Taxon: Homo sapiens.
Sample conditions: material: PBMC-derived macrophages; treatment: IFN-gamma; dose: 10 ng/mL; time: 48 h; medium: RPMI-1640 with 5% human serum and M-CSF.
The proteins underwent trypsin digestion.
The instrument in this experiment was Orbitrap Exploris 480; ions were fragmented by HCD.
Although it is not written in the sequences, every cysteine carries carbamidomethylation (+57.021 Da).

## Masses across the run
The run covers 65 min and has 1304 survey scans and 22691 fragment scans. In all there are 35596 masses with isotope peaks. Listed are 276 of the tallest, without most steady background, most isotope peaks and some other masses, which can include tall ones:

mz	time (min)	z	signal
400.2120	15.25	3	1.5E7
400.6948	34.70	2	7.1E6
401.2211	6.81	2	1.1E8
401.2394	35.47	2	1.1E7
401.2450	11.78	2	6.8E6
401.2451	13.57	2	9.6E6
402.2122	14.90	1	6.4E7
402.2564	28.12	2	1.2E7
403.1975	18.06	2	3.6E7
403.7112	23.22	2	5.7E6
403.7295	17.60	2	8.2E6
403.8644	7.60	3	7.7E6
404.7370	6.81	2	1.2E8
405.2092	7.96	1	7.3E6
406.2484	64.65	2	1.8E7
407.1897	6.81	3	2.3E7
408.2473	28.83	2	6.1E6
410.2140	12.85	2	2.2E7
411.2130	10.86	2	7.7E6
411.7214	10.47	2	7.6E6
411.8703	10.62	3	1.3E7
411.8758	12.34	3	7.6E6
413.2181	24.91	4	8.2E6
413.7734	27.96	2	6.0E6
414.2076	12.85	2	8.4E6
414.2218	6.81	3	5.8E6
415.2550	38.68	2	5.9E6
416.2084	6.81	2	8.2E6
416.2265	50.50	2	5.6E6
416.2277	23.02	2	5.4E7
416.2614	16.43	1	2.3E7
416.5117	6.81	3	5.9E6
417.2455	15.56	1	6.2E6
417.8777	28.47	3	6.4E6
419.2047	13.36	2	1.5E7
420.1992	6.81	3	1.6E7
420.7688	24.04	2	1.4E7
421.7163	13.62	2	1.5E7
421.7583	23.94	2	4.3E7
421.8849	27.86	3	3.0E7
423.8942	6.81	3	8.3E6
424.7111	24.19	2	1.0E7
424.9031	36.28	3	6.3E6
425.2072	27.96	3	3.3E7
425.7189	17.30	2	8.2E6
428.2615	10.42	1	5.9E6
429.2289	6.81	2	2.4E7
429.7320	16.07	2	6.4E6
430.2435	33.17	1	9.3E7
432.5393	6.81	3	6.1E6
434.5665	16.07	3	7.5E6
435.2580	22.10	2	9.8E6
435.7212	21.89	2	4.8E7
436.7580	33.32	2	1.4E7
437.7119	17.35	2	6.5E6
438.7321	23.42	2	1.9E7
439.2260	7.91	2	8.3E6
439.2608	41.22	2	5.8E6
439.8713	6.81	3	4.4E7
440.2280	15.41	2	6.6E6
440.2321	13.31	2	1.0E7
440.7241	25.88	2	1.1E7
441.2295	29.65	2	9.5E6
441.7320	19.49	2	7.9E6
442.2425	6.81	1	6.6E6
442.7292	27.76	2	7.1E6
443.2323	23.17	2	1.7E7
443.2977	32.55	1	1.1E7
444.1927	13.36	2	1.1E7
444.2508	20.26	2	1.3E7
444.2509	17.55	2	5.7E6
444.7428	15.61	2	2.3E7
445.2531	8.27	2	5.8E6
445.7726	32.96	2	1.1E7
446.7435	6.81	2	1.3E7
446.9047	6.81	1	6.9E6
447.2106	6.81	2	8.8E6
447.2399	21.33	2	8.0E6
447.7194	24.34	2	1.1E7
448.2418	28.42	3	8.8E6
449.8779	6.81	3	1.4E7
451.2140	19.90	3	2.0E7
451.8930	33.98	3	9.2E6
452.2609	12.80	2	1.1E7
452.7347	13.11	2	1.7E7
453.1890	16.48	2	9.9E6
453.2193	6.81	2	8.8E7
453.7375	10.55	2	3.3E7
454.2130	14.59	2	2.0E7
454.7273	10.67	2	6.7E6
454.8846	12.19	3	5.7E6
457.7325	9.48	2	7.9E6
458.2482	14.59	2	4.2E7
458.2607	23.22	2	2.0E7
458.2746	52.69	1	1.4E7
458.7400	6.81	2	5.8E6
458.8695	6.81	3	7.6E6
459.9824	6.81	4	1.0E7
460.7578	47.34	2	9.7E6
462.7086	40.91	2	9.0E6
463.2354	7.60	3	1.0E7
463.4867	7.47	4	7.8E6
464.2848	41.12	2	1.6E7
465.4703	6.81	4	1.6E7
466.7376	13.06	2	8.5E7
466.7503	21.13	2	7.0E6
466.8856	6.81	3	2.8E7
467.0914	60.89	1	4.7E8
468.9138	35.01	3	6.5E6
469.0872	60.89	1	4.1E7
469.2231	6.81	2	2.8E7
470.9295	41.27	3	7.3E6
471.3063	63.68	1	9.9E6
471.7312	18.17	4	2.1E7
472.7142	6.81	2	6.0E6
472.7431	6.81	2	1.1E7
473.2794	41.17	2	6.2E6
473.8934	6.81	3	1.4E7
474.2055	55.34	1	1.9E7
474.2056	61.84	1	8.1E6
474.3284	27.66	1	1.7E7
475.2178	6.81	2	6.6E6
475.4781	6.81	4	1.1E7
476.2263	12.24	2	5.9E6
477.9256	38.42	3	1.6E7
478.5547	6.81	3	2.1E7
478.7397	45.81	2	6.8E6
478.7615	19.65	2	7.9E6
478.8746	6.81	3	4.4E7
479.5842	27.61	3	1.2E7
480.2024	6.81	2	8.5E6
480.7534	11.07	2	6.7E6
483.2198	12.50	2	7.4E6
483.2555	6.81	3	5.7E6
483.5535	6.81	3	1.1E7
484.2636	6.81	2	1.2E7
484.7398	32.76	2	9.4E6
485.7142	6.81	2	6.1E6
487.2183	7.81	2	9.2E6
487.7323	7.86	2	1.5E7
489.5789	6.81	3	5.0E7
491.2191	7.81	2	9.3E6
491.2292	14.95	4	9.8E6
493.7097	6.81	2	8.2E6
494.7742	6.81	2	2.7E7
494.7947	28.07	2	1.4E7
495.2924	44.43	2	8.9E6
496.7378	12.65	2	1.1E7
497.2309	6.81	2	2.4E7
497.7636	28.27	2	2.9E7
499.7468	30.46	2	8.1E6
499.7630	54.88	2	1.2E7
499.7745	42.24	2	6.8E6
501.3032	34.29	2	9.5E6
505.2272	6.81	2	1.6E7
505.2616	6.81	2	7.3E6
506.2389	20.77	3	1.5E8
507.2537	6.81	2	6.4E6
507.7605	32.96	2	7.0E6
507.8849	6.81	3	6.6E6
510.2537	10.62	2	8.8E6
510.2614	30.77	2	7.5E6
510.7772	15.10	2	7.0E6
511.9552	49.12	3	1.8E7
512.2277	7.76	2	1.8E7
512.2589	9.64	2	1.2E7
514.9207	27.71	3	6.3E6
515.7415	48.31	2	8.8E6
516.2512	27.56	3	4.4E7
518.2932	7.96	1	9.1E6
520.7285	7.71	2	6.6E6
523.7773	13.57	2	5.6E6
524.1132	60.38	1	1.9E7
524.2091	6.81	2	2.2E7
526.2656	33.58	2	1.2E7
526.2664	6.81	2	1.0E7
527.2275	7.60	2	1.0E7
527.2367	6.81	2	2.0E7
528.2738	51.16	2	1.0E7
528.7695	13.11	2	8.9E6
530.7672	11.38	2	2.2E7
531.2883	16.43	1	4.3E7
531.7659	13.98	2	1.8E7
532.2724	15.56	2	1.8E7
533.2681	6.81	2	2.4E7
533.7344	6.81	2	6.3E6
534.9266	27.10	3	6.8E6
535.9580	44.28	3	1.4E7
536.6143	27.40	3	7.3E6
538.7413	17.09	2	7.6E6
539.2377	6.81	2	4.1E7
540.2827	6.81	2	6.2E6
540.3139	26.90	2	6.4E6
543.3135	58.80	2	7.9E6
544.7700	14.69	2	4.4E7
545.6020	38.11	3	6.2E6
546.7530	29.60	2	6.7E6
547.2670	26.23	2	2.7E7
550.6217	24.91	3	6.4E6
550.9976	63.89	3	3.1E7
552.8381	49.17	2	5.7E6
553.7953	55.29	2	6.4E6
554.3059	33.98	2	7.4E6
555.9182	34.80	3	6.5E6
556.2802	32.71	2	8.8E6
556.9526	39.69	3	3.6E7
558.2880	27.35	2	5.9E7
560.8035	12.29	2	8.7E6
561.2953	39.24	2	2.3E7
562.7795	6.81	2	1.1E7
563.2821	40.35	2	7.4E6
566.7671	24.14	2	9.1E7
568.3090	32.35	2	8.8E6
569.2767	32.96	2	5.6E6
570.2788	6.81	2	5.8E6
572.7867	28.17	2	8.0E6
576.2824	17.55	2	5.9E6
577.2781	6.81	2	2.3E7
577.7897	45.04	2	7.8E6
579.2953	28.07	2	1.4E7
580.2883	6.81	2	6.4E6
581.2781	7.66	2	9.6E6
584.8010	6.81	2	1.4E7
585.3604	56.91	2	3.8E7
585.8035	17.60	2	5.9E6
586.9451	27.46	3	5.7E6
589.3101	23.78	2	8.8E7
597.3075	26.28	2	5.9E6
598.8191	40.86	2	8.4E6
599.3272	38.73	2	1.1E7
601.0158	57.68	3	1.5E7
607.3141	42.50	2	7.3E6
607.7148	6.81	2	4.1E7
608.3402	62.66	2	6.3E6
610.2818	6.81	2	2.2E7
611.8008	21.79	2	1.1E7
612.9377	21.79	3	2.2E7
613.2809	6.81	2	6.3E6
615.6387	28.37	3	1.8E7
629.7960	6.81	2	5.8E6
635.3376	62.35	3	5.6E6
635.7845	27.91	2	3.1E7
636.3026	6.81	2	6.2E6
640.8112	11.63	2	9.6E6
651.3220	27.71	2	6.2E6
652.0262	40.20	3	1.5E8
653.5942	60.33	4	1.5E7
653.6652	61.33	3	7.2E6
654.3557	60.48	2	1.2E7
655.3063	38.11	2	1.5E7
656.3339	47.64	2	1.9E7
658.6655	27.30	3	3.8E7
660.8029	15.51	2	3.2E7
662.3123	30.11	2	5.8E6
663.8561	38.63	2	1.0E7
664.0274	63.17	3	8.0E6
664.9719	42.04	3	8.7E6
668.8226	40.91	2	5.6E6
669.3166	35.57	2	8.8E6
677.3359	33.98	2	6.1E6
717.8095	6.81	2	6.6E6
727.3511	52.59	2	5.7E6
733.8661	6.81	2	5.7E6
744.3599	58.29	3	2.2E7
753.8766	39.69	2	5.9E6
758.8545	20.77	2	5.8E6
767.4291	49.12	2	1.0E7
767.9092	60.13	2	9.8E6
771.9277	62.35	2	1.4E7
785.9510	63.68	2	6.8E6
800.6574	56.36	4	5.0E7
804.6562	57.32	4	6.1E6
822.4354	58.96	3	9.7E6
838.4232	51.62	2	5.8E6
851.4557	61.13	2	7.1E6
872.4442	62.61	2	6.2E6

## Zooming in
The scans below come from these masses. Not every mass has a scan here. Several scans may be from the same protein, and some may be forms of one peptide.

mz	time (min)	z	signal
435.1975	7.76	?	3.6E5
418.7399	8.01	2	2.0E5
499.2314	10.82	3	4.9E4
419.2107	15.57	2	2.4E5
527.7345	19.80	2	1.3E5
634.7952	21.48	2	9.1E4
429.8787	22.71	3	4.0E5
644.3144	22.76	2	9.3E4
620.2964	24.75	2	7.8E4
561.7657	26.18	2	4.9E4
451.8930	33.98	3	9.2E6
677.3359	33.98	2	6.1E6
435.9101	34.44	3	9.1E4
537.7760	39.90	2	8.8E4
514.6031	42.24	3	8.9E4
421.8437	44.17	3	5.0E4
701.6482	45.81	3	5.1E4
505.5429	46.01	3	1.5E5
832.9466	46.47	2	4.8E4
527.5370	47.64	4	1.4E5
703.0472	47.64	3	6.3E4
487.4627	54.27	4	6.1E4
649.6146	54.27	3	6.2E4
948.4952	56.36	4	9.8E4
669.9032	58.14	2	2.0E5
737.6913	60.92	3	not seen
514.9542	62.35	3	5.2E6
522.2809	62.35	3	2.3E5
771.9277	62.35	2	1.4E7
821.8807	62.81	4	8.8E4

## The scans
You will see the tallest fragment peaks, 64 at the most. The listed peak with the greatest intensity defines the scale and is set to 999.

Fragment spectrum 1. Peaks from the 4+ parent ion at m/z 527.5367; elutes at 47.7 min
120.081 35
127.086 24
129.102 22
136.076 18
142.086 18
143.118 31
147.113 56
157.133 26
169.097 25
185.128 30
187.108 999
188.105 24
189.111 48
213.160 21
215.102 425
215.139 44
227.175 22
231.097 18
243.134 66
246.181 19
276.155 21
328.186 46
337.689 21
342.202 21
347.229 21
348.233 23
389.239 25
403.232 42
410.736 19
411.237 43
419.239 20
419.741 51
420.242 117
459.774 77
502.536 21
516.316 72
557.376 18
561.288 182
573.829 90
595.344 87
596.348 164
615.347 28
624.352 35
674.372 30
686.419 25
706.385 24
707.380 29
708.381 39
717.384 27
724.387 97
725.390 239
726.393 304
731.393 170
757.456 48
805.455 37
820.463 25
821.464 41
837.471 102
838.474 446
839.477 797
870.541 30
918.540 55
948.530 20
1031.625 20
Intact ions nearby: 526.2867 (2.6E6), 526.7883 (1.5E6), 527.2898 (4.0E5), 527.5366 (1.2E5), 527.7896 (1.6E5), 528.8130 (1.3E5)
Candidate: KPEHTLVLLDTEGLGDIEK
Confidence: 0.99
Close rivals: nothing close
From: Guanylate-binding protein 2 (GBP2, P32456)
Assignments: 129.102 y(1)-H2O+, 147.113 y(1)+, 169.097 b(3)-H2O++, 276.155 y(2)+, 337.689 y(6)++, 389.239 y(3)+, 403.232 b(7)++, 459.774 b(8)++, 516.316 b(9)++, 561.288 y(5)+, 573.829 b(10)++, 615.347 b(11)-H2O++, 624.352 b(11)++, 674.372 y(6)+, 706.385 b(6)+, 708.381 b(13)-H2O++, 717.384 b(13)++, 731.393 y(7)+, 805.455 b(7)+, 918.540 b(8)+, 1031.625 b(9)+
Likely co-fragmented peptide: DVLETFTVK [z=2] - 215.102 b(2)+, 246.181 y(2)+, 328.186 b(3)+, 347.229 y(3)+, 595.344 y(5)+, 724.387 y(6)+, 837.471 y(7)+

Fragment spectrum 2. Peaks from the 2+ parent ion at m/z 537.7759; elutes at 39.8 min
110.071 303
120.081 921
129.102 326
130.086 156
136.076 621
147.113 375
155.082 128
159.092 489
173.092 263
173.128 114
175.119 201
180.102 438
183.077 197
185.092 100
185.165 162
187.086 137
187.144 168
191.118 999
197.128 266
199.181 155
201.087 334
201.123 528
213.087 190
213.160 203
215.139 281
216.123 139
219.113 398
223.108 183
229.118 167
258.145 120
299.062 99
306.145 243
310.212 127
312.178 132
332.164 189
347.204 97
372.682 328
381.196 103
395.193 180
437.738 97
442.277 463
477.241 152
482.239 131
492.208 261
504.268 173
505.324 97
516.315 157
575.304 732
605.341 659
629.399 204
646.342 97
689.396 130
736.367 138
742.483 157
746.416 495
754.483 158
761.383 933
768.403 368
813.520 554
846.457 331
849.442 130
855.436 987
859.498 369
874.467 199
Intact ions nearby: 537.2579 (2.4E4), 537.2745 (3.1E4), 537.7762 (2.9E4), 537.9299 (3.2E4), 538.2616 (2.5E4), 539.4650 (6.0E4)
Candidate: EAIWAEVEK
Confidence: 0.99
Close rivals: nothing close
From: Protein DOP1B (DOP1B, Q9Y3R5)
Assignments: 129.102 y(1)-H2O+, 130.086 y(1)-NH3+, 147.113 y(1)+, 159.092 imm(W), 173.092 a(2)+, 183.077 b(2)-H2O+, 201.087 b(2)+, 258.145 y(2)-H2O+, 372.682 y(6)-NH3++, 381.196 y(6)++, 437.738 y(7)++, 482.239 b(4)-H2O+, 504.268 y(4)+, 575.304 y(5)+, 761.383 y(6)+, 874.467 y(7)+
Likely co-fragmented peptide: AFSYYGPLR [z=2] - 175.119 y(1)+, 219.113 b(2)+, 306.145 b(3)+, 442.277 y(4)+, 605.341 y(5)+, 768.403 y(6)+, 855.436 y(7)+

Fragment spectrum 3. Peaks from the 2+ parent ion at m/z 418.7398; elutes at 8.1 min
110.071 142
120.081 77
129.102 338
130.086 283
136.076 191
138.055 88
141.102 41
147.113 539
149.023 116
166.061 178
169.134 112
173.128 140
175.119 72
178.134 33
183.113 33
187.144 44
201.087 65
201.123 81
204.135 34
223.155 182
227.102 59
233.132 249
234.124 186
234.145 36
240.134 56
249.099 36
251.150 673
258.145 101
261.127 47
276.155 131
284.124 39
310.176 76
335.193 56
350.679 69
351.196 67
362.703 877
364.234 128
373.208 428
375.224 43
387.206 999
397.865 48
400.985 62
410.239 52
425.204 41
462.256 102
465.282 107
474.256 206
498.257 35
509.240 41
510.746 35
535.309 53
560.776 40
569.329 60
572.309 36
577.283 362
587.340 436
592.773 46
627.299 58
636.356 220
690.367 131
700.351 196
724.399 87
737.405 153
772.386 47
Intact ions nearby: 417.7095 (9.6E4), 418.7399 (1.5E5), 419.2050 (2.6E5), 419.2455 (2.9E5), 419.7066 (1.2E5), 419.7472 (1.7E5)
Candidate: VTTSITSK
Confidence: 0.99
Close rivals: nothing close
From: FYN-binding protein 1 (FYB1, O15117)
Assignments: 129.102 y(1)-H2O+, 130.086 y(1)-NH3+, 147.113 y(1)+, 173.128 a(2)+, 183.113 b(2)-H2O+, 201.123 b(2)+, 234.145 y(2)+, 335.193 y(3)+, 535.309 y(5)+, 636.356 y(6)+, 690.367 b(7)+, 737.405 y(7)+

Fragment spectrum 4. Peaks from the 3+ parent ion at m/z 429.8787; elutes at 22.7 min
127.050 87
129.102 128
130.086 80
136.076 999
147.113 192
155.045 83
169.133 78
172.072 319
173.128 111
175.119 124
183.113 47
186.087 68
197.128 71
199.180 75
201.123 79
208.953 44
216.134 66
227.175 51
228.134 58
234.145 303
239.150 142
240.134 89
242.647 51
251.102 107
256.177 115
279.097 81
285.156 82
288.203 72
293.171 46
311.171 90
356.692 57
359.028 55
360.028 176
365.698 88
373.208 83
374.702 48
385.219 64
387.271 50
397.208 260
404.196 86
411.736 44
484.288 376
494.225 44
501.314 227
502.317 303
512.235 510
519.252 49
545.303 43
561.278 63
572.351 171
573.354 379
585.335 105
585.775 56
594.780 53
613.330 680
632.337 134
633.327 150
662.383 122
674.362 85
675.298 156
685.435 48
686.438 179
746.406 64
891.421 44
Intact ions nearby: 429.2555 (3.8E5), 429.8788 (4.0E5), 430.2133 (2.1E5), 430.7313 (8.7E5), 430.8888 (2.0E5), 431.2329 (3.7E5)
Candidate: VRIDEYDYSK
Confidence: 0.99
Close rivals: nothing close
From: Succinate dehydrogenase [ubiquinone] flavoprotein subunit, mitochondrial (SDHA, P31040)
Assignments: 129.102 y(1)-H2O+, 130.086 y(1)-NH3+, 136.076 imm(Y), 147.113 y(1)+, 216.134 y(2)-H2O+, 234.145 y(2)+, 239.150 b(2)-NH3+, 242.647 b(4)++, 251.102 int(YS), 256.177 b(2)+, 279.097 int(YD), 385.219 int(RID), 397.208 y(3)+, 484.288 b(4)+, 494.225 y(4)-H2O+, 512.235 y(4)+, 585.335 a(5)+, 585.775 y(9)-H2O++, 594.780 y(9)++, 613.330 b(5)+, 675.298 y(5)+, 891.421 b(7)+

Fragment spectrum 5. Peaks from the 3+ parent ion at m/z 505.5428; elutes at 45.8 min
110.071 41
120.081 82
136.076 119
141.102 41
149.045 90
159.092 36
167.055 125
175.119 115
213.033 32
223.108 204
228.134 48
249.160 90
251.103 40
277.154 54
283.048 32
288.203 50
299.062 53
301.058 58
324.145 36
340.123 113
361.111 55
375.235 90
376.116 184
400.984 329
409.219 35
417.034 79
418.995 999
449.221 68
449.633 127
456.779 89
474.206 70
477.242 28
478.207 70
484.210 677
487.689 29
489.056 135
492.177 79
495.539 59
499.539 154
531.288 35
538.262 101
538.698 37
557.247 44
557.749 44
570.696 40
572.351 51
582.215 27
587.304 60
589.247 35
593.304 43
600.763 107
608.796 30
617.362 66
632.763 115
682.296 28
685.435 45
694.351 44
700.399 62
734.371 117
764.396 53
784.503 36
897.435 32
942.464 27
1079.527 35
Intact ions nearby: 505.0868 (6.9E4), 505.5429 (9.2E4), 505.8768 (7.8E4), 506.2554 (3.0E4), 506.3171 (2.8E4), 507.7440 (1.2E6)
Candidate: SYSPYDM(ox)LESIR, carrying a calcium ion in place of two protons (+37.947 Da) at an undetermined site
Confidence: 0.75
Close rivals: something else (0.25)
From: Annexin A2 (ANXA2, P07355) (or a close relative), if the peptide is right
Assignments: 136.076 imm(Y), 175.119 y(1)+, 223.108 a(2)+, 251.103 b(2)+, 288.203 y(2)+, 375.235 y(3)+, 484.210 parent-CH4SO+++, 499.539 parent-H2O+++, 557.247 y(9)-CH4SO++, 557.749 y(9)-CH4SO++ iso1, 589.247 y(9)++, 600.763 y(10)-CH4SO++, 617.362 y(5)+, 632.763 y(10)++, 700.399 y(6)-CH4SO+, 764.396 y(6)+

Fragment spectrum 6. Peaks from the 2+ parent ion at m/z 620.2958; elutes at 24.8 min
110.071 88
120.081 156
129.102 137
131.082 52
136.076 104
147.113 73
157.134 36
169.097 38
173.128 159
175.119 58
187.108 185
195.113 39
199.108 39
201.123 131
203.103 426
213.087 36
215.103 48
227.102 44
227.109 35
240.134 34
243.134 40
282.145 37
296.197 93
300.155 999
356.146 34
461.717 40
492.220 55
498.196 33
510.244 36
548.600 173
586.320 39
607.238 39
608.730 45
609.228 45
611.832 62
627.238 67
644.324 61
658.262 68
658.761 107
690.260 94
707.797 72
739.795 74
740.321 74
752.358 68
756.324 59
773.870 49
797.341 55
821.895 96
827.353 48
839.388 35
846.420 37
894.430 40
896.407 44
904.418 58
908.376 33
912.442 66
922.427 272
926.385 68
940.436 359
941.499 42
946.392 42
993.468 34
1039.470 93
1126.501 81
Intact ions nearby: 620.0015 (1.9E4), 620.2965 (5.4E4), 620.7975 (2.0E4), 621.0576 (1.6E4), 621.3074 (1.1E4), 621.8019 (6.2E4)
Candidate: LSLEGDHSTPPS
Confidence: 0.99
Close rivals: nothing close
From: Annexin A2 (ANXA2, P07355) (or a close relative)
Assignments: 110.071 imm(H), 173.128 a(2)+, 195.113 int(PP), 199.108 int(TP), 201.123 b(2)+, 203.103 y(2)+, 243.134 int(LE), 282.145 y(3)-H2O+, 296.197 b(3)-H2O+, 300.155 y(3)+, 461.717 b(9)-H2O++, 510.244 b(10)-H2O++, 740.321 y(7)+, 752.358 b(7)+, 797.341 y(8)+, 839.388 b(8)+, 908.376 y(9)-H2O+, 912.442 a(9)+, 922.427 b(9)-H2O+, 926.385 y(9)+, 940.436 b(9)+, 1039.470 y(10)+, 1126.501 y(11)+

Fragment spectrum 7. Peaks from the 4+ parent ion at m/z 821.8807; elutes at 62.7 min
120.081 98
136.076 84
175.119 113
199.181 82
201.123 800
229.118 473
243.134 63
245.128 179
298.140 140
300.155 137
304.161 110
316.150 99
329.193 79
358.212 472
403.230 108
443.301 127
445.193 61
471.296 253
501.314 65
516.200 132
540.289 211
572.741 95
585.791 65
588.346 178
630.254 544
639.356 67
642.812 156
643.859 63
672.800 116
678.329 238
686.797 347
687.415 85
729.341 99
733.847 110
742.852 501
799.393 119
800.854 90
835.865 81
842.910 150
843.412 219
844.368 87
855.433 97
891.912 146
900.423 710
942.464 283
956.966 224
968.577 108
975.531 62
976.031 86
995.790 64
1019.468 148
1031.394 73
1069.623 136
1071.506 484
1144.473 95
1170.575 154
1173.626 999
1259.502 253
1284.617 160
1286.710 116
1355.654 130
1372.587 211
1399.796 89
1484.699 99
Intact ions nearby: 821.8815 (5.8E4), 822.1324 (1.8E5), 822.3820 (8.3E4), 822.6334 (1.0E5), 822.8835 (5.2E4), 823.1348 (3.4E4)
Candidate: DLAM(ox)M(ox)IHDQGDLIDSIEANVESSEVHVER
Confidence: 0.99
Close rivals: nothing close
From: Syntaxin-12 (STX12, Q86Y82)
Assignments: 175.119 y(1)+, 201.123 a(2)+, 229.118 b(2)+, 243.134 int(IE), 298.140 int(IDS-H2O), 300.155 b(3)+, 304.161 y(2)+, 316.150 int(IDS), 403.230 y(3)+, 445.193 int(DSIE), 540.289 y(4)+, 572.741 b(10)++, 585.791 y(10)++, 630.254 b(11)++, 639.356 y(5)+, 642.812 y(11)++, 678.329 y(12)++, 686.797 b(12)++, 733.847 y(13)-H2O++, 742.852 y(13)++, 799.393 y(14)++, 800.854 b(14)++, 842.910 y(15)++, 843.412 y(15)++ iso1, 844.368 b(7)+, 855.433 y(7)+, 891.912 b(16)-H2O++, 900.423 y(16)++, 942.464 y(8)+, 956.966 y(17)++, 995.790 y(26)+++, 1019.468 y(27)+++, 1071.506 y(9)+, 1144.473 b(10)+, 1170.575 y(10)+, 1259.502 b(11)+, 1284.617 y(11)+, 1355.654 y(12)+, 1372.587 b(12)+, 1484.699 y(13)+

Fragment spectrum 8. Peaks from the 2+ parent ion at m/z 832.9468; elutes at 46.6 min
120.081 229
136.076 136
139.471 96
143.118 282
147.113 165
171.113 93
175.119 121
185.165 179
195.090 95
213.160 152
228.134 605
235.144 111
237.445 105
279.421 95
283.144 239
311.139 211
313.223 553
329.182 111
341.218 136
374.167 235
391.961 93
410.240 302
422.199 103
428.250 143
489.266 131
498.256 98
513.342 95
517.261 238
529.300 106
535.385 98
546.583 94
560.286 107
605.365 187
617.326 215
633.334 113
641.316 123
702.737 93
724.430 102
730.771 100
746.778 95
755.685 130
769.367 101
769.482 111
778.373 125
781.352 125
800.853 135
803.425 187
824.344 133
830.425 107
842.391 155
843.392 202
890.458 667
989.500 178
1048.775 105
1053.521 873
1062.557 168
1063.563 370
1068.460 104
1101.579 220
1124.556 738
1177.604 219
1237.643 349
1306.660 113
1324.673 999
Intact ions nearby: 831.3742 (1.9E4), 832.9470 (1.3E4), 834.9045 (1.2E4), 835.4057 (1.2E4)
Candidate: VAGISLAYSSVQDVQK
Confidence: 0.99
Close rivals: nothing close
From: ADP-ribosylhydrolase ARH3 (ADPRS, Q9NX46)
Assignments: 136.076 imm(Y), 143.118 a(2)+, 147.113 y(1)+, 171.113 b(2)+, 228.134 b(3)+, 313.223 a(4)+, 329.182 int(AGIS), 341.218 b(4)+, 410.240 b(5)-H2O+, 428.250 b(5)+, 489.266 y(4)+, 617.326 y(5)+, 803.425 y(7)+, 890.458 y(8)+, 1053.521 y(9)+, 1124.556 y(10)+, 1237.643 y(11)+, 1306.660 y(12)-H2O+, 1324.673 y(12)+

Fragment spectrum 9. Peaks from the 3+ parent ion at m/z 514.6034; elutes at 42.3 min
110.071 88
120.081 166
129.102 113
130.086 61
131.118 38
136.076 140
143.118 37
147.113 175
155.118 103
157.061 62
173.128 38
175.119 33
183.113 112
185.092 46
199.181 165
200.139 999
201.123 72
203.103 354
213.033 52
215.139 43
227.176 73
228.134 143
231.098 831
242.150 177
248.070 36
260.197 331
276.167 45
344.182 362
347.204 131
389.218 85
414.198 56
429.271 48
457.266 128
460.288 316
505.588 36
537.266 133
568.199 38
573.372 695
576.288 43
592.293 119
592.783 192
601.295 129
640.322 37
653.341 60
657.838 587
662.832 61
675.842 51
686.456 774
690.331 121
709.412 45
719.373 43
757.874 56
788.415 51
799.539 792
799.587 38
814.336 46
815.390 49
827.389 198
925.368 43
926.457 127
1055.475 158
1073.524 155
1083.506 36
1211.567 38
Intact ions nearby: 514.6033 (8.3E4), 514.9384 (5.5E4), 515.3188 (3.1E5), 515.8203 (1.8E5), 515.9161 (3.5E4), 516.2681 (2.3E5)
Candidate: NIIQFVHGEEDLK
Confidence: 0.99
Close rivals: nothing close
From: Programmed cell death 1 ligand 1 (CD274, Q9NZQ7)
Assignments: 110.071 imm(H), 120.081 imm(F), 129.102 y(1)-H2O+, 130.086 y(1)-NH3+, 147.113 y(1)+, 200.139 a(2)+, 228.134 b(2)+, 260.197 y(2)+, 389.218 int(IQF), 414.198 y(7)++, 537.266 y(9)++, 592.293 y(10)-H2O++, 592.783 y(10)-NH3++, 601.295 y(10)++, 657.838 y(11)++, 690.331 y(6)+, 827.389 y(7)+, 926.457 y(8)+, 1073.524 y(9)+
Likely co-fragmented peptide: TEIIILATR [z=2] - 175.119 y(1)+, 231.098 b(2)+, 276.167 y(2)+, 344.182 b(3)+, 347.204 y(3)+, 457.266 b(4)+, 460.288 y(4)+, 573.372 y(5)+, 686.456 y(6)+, 799.539 y(7)+

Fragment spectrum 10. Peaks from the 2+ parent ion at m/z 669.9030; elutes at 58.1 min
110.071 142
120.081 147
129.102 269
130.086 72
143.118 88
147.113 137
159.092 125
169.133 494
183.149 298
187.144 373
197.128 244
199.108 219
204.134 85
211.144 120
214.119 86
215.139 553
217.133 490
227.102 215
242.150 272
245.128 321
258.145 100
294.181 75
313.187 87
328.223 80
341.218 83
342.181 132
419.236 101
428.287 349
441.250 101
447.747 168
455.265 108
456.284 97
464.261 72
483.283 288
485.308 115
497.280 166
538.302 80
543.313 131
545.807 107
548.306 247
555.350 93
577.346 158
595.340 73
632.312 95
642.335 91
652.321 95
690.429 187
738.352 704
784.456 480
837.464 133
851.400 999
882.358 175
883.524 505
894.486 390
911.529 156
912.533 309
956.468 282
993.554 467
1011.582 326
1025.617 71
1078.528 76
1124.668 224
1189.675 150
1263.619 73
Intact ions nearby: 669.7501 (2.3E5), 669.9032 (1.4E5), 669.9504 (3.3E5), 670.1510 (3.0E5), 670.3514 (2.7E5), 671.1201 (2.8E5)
Candidate: TLLQVLQDPALK
Confidence: 0.99
Close rivals: nothing close
From: Protein THEMIS2 (THEMIS2, Q5TEJ8)
Assignments: 129.102 y(1)-H2O+, 130.086 y(1)-NH3+, 147.113 y(1)+, 187.144 a(2)+, 197.128 b(2)-H2O+, 215.139 b(2)+, 328.223 b(3)+, 341.218 int(LQV), 428.287 y(4)+, 456.284 b(4)+, 543.313 y(5)+, 555.350 b(5)+, 784.456 y(7)+, 883.524 y(8)+, 894.486 b(8)-NH3+, 1011.582 y(9)+, 1124.668 y(10)+

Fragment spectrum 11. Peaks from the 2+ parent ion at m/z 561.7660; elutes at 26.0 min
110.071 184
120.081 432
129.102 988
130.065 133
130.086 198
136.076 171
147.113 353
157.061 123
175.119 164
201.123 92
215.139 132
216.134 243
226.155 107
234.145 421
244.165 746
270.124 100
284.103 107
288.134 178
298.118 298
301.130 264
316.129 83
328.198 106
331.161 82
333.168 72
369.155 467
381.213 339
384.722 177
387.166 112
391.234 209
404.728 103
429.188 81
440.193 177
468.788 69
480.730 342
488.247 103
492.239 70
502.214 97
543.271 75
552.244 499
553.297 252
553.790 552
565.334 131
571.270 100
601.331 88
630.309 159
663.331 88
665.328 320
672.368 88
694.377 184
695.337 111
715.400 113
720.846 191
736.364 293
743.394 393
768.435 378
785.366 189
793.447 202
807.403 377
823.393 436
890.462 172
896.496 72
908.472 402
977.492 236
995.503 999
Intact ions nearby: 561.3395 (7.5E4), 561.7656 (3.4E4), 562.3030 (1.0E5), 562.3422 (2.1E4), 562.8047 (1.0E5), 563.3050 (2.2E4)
Candidate: EWAALGNM(ox)SK
Confidence: 0.99
Close rivals: nothing close
From: Golgi resident protein GCP60 (ACBD3, Q9H3P7)
Assignments: 129.102 y(1)-H2O+, 130.086 y(1)-NH3+, 147.113 y(1)+, 216.134 y(2)-H2O+, 234.145 y(2)+, 288.134 a(2)+, 298.118 b(2)-H2O+, 316.129 b(2)+, 333.168 y(6)++, 369.155 b(3)-H2O+, 387.166 b(3)+, 440.193 b(4)-H2O+, 488.247 y(5)-CH4SO+, 552.244 y(5)+, 601.331 y(6)-CH4SO+, 665.328 y(6)+, 672.368 y(7)-CH4SO+, 736.364 y(7)+, 807.403 y(8)+
Likely co-fragmented peptide: KSDVEAIFSK [z=2] - 331.161 b(3)+, 381.213 y(3)+, 565.334 y(5)+, 630.309 b(6)+, 694.377 y(6)+, 743.394 b(7)+, 793.447 y(7)+, 890.462 b(8)+, 908.472 y(8)+, 977.492 b(9)+, 995.503 y(9)+

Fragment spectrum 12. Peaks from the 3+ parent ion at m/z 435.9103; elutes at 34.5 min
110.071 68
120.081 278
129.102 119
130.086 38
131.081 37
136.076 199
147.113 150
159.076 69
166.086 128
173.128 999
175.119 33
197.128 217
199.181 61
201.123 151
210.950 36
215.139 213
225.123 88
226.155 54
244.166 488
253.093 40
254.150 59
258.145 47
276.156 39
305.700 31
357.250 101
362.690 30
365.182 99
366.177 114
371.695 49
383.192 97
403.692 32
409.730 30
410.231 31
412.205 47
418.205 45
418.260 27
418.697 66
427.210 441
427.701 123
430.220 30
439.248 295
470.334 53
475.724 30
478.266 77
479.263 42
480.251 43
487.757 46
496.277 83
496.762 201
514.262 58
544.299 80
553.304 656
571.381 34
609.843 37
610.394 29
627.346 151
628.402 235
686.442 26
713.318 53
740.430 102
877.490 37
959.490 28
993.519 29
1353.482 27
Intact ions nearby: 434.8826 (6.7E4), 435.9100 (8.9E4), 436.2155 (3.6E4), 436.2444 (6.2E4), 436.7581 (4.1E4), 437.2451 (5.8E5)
Candidate: SIIDHLLTHEK
Confidence: 0.99
Close rivals: nothing close
From: Protein DOP1B (DOP1B, Q9Y3R5)
Assignments: 110.071 imm(H), 129.102 y(1)-H2O+, 130.086 y(1)-NH3+, 147.113 y(1)+, 173.128 a(2)+, 197.128 int(LT-H2O), 201.123 b(2)+, 215.139 int(LT), 253.093 int(DH), 258.145 y(2)-H2O+, 276.156 y(2)+, 366.177 int(IDH), 439.248 y(7)++, 479.263 int(IIDH), 487.757 y(8)-H2O++, 496.762 y(8)++, 514.262 y(4)+, 544.299 y(9)-H2O++, 553.304 y(9)++, 609.843 y(10)++, 627.346 y(5)+, 740.430 y(6)+, 877.490 y(7)+

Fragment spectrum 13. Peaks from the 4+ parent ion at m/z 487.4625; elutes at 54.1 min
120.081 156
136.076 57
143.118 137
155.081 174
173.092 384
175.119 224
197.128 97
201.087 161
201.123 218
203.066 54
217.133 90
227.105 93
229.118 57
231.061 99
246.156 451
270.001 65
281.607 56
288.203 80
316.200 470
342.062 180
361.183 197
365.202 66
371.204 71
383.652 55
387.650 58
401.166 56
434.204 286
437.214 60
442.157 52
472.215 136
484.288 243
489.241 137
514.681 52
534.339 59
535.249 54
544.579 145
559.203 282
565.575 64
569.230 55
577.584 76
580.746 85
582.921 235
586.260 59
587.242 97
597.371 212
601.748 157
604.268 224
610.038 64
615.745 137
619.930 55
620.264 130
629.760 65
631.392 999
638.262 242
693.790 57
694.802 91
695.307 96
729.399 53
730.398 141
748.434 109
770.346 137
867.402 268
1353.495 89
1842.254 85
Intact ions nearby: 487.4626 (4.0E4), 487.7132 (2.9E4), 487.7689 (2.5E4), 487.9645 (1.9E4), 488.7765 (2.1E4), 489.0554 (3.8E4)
Candidate: AEDGSVIDYELIDQDAR with a calcium ion in place of two protons (+37.947 Da); the site is not settled
Confidence: 0.90
Close rivals: nothing close
From: Annexin A2 (ANXA2, P07355)
Assignments: 136.076 imm(Y), 173.092 a(2)+, 175.119 y(1)+, 201.087 b(2)+, 246.156 y(2)+, 361.183 y(3)+, 442.157 b(5)-H2O+, 472.215 y(4)-NH3+, 489.241 y(4)+, 580.746 y(9)++, 586.260 y(5)-H2O+, 587.242 y(5)-NH3+, 604.268 y(5)+, 638.262 y(10)++, 694.802 y(11)++, 695.307 y(11)++ iso1

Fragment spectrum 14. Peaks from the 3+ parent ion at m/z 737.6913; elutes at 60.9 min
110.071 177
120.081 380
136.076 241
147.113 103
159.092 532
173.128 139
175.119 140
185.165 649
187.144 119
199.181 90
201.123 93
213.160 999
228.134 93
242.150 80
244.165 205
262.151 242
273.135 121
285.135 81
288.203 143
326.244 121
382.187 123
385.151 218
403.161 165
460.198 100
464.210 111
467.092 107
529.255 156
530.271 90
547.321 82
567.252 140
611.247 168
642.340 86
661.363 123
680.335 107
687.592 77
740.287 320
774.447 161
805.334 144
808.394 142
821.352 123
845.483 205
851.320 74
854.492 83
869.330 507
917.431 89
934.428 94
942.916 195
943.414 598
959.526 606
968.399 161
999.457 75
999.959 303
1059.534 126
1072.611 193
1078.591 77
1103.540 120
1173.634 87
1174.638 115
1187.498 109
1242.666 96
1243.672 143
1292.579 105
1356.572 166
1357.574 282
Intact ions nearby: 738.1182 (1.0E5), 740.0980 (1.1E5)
Candidate: VLLPFHFPGSFVEEM(ox)SDSR isolated at M+1
Confidence: 0.99
Close rivals: nothing close
From: Protein THEMIS2 (THEMIS2, Q5TEJ8)
Assignments: 110.071 imm(H), 120.081 imm(F), 175.119 y(1)+, 185.165 a(2)+, 213.160 b(2)+, 262.151 y(2)+, 326.244 b(3)+, 382.187 int(PFH), 464.210 y(4)+, 529.255 int(PFHF), 611.247 y(5)+, 740.287 y(6)+, 805.334 y(7)-CH4SO+, 851.320 y(7)-H2O+, 854.492 b(7)+, 869.330 y(7)+, 942.916 y(16)++, 943.414 y(16)++ iso1, 968.399 y(8)+, 999.457 y(17)++, 999.959 y(17)++ iso1, 1242.666 b(11)+, 1243.672 b(11)+ iso1, 1292.579 y(12)-CH4SO+, 1356.572 y(12)+, 1357.574 y(12)+ iso1

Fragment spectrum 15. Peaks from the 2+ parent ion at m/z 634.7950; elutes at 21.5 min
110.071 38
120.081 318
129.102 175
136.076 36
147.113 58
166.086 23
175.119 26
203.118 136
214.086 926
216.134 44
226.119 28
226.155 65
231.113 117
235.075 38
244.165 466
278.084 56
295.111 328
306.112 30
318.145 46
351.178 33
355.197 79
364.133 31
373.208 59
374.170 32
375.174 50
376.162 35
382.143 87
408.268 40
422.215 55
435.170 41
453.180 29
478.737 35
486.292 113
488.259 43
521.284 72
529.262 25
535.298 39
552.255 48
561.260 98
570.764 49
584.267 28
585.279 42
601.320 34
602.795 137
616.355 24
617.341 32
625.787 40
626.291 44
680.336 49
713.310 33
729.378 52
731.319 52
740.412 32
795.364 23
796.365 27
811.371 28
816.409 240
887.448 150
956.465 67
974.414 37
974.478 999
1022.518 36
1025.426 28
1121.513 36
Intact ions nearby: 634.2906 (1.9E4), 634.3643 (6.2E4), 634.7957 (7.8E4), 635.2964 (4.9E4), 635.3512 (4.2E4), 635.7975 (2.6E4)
Candidate: FM(ox)SASQDLEPK
Confidence: 0.99
Close rivals: nothing close
From: FYN-binding protein 1 (FYB1, O15117)
Assignments: 120.081 imm(F), 129.102 y(1)-H2O+, 147.113 y(1)+, 226.155 y(2)-H2O+, 231.113 b(2)-CH4SO+, 235.075 int(M(ox)S), 244.165 y(2)+, 295.111 b(2)+, 306.112 int(M(ox)SA), 318.145 b(3)-CH4SO+, 355.197 y(3)-H2O+, 364.133 b(3)-H2O+, 373.208 y(3)+, 382.143 b(3)+, 435.170 b(4)-H2O+, 453.180 b(4)+, 478.737 y(9)-H2O++, 486.292 y(4)+, 529.262 y(10)-CH4SO++, 552.255 y(10)-H2O++, 561.260 y(10)++, 601.320 y(5)+, 602.795 parent-CH4SO++, 625.787 parent-H2O++, 626.291 parent-H2O++ iso1, 729.378 y(6)+, 816.409 y(7)+, 887.448 y(8)+, 956.465 y(9)-H2O+, 974.478 y(9)+, 1025.426 b(9)+, 1121.513 y(10)+

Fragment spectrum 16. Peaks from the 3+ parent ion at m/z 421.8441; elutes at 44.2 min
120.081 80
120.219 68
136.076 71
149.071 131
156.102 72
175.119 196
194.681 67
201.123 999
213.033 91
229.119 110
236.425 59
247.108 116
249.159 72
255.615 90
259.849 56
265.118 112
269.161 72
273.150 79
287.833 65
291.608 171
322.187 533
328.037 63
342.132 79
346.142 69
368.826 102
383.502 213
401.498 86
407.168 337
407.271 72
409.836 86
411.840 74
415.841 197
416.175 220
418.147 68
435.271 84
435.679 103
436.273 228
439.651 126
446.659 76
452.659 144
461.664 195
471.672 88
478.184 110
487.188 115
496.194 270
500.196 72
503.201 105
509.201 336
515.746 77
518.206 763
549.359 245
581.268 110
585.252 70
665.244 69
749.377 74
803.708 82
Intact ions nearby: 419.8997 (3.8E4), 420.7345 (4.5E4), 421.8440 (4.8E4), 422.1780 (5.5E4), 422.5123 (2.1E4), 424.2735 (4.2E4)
Candidate: DIISDTSGDFR plus a calcium ion in place of two protons (+37.947 Da), site not determined
Confidence: 0.90
Close rivals: nothing close
From: Annexin A2 (ANXA2, P07355) (or a close relative)
Assignments: 120.081 imm(F), 175.119 y(1)+, 201.123 a(2)+, 229.119 b(2)+, 322.187 y(2)+, 383.502 y(10)+++, 415.841 parent-H2O+++, 416.175 parent-H2O+++ iso1, 418.147 y(7)++, 452.659 y(8)-H2O++, 461.664 y(8)++, 509.201 y(9)-H2O++, 518.206 y(9)++, 581.268 y(5)+, 665.244 b(6)-H2O+

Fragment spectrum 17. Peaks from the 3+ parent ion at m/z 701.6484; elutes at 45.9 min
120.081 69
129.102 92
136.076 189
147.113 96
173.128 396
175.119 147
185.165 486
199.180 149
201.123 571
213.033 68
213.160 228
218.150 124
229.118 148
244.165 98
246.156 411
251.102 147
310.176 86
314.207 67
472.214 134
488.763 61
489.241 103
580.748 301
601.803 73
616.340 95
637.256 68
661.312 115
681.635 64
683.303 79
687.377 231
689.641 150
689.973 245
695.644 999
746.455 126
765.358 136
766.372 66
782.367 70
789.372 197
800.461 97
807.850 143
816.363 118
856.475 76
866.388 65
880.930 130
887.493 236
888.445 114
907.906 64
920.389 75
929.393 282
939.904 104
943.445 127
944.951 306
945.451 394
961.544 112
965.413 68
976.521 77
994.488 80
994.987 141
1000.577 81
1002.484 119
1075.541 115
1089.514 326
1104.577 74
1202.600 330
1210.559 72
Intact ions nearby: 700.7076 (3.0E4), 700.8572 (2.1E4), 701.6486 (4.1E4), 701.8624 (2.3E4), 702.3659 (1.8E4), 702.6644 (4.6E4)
Candidate: RAEDGSVIDYELIDQDAR with a calcium ion in place of two protons (+37.947 Da); the site is not settled
Confidence: 0.40
Close rivals: something else (0.60)
From: Annexin A2 (ANXA2, P07355), if the peptide is right
Assignments: 136.076 imm(Y), 175.119 y(1)+, 246.156 y(2)+, 472.214 b(4)+, 489.241 y(4)+, 580.748 y(9)++, 637.256 b(11)++, 695.644 parent-H2O+++, 807.850 b(14)++, 816.363 y(14)++, 920.389 b(16)-H2O++, 929.393 b(16)++, 943.445 b(9)+

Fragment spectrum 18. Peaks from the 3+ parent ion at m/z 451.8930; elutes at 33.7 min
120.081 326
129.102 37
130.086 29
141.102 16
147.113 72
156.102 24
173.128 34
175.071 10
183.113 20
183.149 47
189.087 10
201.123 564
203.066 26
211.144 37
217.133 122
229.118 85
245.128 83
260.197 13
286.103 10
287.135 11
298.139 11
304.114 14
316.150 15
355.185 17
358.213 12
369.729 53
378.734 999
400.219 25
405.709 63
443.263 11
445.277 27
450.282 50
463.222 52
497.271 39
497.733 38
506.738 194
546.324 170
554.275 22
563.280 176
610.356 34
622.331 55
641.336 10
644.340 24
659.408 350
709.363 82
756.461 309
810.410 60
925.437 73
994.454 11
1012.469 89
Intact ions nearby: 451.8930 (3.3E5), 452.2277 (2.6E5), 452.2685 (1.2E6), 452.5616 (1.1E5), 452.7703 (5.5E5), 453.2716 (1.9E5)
Relative to scan 16, the neutral mass is about 90.15 Da heavier. Shared peaks include scan 16's b(2)+. Shifted by that mass, divided by the ion's charge: that scan's y(7)++ to 463.222 (y(8)++ here), y(8)++ to 506.738 (y(9)++ here), y(9)++ to 563.280 (y(10)++ here).
Candidate: DIISDTSGDFRK
Confidence: 0.99
Close rivals: nothing close
From: Annexin A2 (ANXA2, P07355) (or a close relative)
Assignments: 120.081 imm(F), 129.102 y(1)-H2O+, 130.086 y(1)-NH3+, 147.113 y(1)+, 175.071 int(SD-CO), 189.087 int(TS), 201.123 a(2)+, 203.066 int(SD), 217.133 y(3)-NH3++, 229.118 b(2)+, 286.103 int(SDT-H2O), 298.139 int(ISD-H2O), 304.114 int(SDT), 316.150 int(ISD), 355.185 y(6)++, 405.709 y(7)++, 450.282 y(3)+, 463.222 y(8)++, 497.733 y(9)-H2O++, 506.738 y(9)++, 554.275 y(10)-H2O++, 563.280 y(10)++, 622.331 y(5)+, 709.363 y(6)+, 810.410 y(7)+, 925.437 y(8)+, 994.454 y(9)-H2O+, 1012.469 y(9)+

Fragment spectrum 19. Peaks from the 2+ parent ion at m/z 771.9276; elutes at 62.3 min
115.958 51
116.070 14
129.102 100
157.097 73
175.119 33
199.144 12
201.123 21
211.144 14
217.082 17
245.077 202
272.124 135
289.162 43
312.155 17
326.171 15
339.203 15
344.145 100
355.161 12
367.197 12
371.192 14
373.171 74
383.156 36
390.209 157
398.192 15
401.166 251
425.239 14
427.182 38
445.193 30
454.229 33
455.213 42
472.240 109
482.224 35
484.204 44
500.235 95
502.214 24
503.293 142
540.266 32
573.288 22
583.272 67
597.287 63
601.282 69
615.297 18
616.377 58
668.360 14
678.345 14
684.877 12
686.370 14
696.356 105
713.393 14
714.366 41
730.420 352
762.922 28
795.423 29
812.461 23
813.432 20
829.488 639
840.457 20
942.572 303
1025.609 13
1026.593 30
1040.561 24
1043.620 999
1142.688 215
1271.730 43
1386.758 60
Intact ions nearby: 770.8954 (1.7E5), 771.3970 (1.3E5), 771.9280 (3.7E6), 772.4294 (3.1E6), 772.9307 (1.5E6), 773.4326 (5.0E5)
Candidate: GVDEVTIVNILTNR
Confidence: 0.99
Close rivals: nothing close
From: Annexin A2 (ANXA2, P07355)
Assignments: 129.102 a(2)+, 157.097 b(2)+, 175.119 y(1)+, 201.123 int(VT), 217.082 int(DE-CO), 245.077 int(DE), 272.124 b(3)+, 289.162 y(2)+, 344.145 int(VDE), 373.171 a(4)+, 383.156 b(4)-H2O+, 390.209 y(3)+, 401.166 b(4)+, 445.193 int(DEVT), 472.240 a(5)+, 482.224 b(5)-H2O+, 500.235 b(5)+, 503.293 y(4)+, 573.288 a(6)+, 583.272 b(6)-H2O+, 601.282 b(6)+, 616.377 y(5)+, 684.877 y(12)-H2O++, 686.370 a(7)+, 696.356 b(7)-H2O+, 713.393 y(6)-NH3+, 714.366 b(7)+, 730.420 y(6)+, 762.922 parent-H2O++, 795.423 b(8)-H2O+, 812.461 y(7)-NH3+, 813.432 b(8)+, 829.488 y(7)+, 942.572 y(8)+, 1025.609 y(9)-H2O+, 1026.593 y(9)-NH3+, 1040.561 b(10)+, 1043.620 y(9)+, 1142.688 y(10)+, 1271.730 y(11)+, 1386.758 y(12)+

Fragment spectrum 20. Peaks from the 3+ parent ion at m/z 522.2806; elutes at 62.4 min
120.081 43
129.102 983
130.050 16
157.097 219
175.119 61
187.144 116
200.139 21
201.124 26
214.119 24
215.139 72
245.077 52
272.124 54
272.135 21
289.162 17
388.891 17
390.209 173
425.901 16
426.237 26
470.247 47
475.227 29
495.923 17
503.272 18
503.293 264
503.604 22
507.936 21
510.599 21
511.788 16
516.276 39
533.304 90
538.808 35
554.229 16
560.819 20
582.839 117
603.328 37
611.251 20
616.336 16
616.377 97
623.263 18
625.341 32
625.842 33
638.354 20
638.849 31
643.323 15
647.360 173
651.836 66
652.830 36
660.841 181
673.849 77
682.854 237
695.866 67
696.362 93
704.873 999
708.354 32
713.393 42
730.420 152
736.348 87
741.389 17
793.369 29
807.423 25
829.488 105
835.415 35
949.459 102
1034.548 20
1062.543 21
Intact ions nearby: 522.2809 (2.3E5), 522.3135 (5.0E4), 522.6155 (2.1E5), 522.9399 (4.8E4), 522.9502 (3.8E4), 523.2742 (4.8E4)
Candidate: not identified

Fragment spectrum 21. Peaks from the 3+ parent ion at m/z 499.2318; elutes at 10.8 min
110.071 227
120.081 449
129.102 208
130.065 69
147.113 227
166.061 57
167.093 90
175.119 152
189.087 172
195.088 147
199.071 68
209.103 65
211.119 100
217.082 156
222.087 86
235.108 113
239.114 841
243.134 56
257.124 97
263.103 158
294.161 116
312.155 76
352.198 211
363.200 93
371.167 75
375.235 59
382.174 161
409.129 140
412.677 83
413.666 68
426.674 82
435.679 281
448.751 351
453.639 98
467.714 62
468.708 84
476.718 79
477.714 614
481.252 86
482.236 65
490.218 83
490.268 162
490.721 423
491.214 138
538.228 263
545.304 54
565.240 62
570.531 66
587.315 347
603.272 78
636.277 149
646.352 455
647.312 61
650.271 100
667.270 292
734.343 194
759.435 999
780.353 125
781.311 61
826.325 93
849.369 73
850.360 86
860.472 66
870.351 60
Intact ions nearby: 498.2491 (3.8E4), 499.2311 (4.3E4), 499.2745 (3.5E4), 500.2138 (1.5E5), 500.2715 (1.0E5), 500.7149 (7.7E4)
Candidate: AHEEAENQPDLSR
Confidence: 0.99
Close rivals: nothing close
From: Protein DOP1B (DOP1B, Q9Y3R5)
Assignments: 110.071 imm(H), 175.119 y(1)+, 209.103 b(2)+, 294.161 y(5)++, 375.235 y(3)+, 538.228 b(5)+, 587.315 y(5)+, 667.270 b(6)+, 781.311 b(7)+

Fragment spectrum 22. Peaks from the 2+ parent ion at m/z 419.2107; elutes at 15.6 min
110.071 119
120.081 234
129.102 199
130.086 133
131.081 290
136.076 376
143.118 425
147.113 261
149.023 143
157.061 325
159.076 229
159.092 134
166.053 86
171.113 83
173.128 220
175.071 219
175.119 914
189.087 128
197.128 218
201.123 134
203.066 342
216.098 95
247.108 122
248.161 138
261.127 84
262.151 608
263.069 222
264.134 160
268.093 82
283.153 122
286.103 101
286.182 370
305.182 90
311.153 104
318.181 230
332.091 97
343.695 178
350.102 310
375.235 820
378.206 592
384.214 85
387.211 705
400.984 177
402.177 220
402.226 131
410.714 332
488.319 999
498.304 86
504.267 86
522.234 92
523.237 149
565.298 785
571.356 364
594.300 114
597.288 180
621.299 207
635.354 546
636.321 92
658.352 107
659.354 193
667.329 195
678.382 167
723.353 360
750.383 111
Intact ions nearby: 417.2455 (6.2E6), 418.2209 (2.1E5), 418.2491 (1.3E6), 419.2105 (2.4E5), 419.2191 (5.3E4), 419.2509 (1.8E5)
Candidate: SDM(ox)LLSR
Confidence: 0.99
Close rivals: nothing close
From: Protein NipSnap homolog 2 (NIPSNAP2, O75323)
Assignments: 175.071 a(2)+, 175.119 y(1)+, 203.066 b(2)+, 262.151 y(2)+, 286.103 b(3)-CH4SO+, 286.182 y(5)-CH4SO++, 318.181 y(5)++, 332.091 b(3)-H2O+, 350.102 b(3)+, 375.235 y(3)+, 387.211 parent-CH4SO++, 488.319 y(4)+, 571.356 y(5)-CH4SO+, 635.354 y(5)+, 750.383 y(6)+

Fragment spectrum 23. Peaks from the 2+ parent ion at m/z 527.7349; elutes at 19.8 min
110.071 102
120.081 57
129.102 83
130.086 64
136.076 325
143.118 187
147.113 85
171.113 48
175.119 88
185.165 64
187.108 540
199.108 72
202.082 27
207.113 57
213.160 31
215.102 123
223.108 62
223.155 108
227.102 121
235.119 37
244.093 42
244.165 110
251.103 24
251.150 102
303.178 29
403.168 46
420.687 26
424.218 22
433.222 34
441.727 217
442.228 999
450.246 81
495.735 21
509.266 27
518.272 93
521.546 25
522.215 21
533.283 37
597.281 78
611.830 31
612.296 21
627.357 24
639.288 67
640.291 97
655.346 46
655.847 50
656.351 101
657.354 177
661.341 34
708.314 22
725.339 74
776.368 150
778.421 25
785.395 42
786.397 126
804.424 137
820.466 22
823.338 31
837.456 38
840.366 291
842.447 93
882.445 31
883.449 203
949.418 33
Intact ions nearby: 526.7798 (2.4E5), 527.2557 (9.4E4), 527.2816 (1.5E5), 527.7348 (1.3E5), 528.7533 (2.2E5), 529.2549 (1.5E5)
Candidate: DVDQM(ox)FQR
Confidence: 0.99
Close rivals: nothing close
From: Guanylate-binding protein 2 (GBP2, P32456)
Assignments: 120.081 imm(F), 175.119 y(1)+, 187.108 a(2)+, 215.102 b(2)+, 303.178 y(2)+, 420.687 y(6)++, 433.222 y(3)-NH3+, 450.246 y(3)+, 495.735 parent-CH4SO++, 533.283 y(4)-CH4SO+, 597.281 y(4)+, 661.341 y(5)-CH4SO+, 708.314 y(5)-NH3+, 725.339 y(5)+, 776.368 y(6)-CH4SO+, 823.338 y(6)-NH3+, 840.366 y(6)+

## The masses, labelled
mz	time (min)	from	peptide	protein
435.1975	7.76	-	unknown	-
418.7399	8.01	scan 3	VTTSITSK	FYB1
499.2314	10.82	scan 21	AHEEAENQPDLSR	DOP1B
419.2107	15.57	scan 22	SDM(ox)LLSR	NIPSNAP2
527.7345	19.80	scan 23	DVDQM(ox)FQR	GBP2
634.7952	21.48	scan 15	FM(ox)SASQDLEPK	FYB1
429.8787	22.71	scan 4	VRIDEYDYSK	SDHA
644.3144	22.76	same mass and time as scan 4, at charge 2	VRIDEYDYSK	SDHA
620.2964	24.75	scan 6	LSLEGDHSTPPS	ANXA2 (or a close relative)
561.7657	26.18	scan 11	EWAALGNM(ox)SK	ACBD3
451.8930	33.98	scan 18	DIISDTSGDFRK	ANXA2 (or a close relative)
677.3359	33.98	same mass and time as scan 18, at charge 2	DIISDTSGDFRK	ANXA2 (or a close relative)
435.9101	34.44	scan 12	SIIDHLLTHEK	DOP1B
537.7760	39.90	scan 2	EAIWAEVEK	DOP1B
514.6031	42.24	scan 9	NIIQFVHGEEDLK	CD274
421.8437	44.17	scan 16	DIISDTSGDFR, carrying a calcium ion in place of two protons (+37.947 Da) at an undetermined site	ANXA2 (or a close relative)
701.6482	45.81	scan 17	RAEDGSVIDYELIDQDAR, carrying a calcium ion in place of two protons (+37.947 Da) at an undetermined site (only a guess)	ANXA2, if the peptide is right
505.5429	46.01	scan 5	SYSPYDM(ox)LESIR + a calcium ion in place of two protons (+37.947 Da) (site open) (uncertain)	ANXA2 (or a close relative), if the peptide is right
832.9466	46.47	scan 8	VAGISLAYSSVQDVQK	ADPRS
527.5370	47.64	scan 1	KPEHTLVLLDTEGLGDIEK	GBP2
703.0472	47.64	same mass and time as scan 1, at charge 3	KPEHTLVLLDTEGLGDIEK	GBP2
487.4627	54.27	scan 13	AEDGSVIDYELIDQDAR with a calcium ion in place of two protons (+37.947 Da); the site is not settled	ANXA2
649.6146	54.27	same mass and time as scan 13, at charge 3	AEDGSVIDYELIDQDAR + a calcium ion in place of two protons (+37.947 Da) (site open)	ANXA2
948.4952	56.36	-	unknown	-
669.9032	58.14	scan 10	TLLQVLQDPALK	THEMIS2
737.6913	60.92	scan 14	VLLPFHFPGSFVEEM(ox)SDSR isolated at M+1	THEMIS2
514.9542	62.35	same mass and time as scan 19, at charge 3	GVDEVTIVNILTNR	ANXA2
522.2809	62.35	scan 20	unknown	-
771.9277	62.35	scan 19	GVDEVTIVNILTNR	ANXA2
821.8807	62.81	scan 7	DLAM(ox)M(ox)IHDQGDLIDSIEANVESSEVHVER	STX12

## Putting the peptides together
- Scans 1 and 23: 2 peptides of Guanylate-binding protein 2 (GBP2, P32456). These scans cover residues 88-106 and 373-380 of its 591 residues.
- Scans 2, 12 and 21: 3 peptides of Protein DOP1B (DOP1B, Q9Y3R5). These scans cover residues 1065-1073, 1458-1470 and 1993-2003 of its 2298 residues.
- Scans 3 and 15: 2 peptides of FYN-binding protein 1 (FYB1, O15117). These scans cover residues 180-190 and 713-720 of its 783 residues.
- Scans 6, 13, 16, 18 and 19: 5 peptides of Annexin A2 (ANXA2, P07355). These scans cover residues 11-22, 50-63, 158-169 and 180-196 of its 339 residues. 3 of the peptides could also come from a close relative. Scans 5 and 17 may belong here too.
- Scans 10 and 14: 2 peptides of Protein THEMIS2 (THEMIS2, Q5TEJ8). These scans cover residues 177-188 and 420-438 of its 643 residues.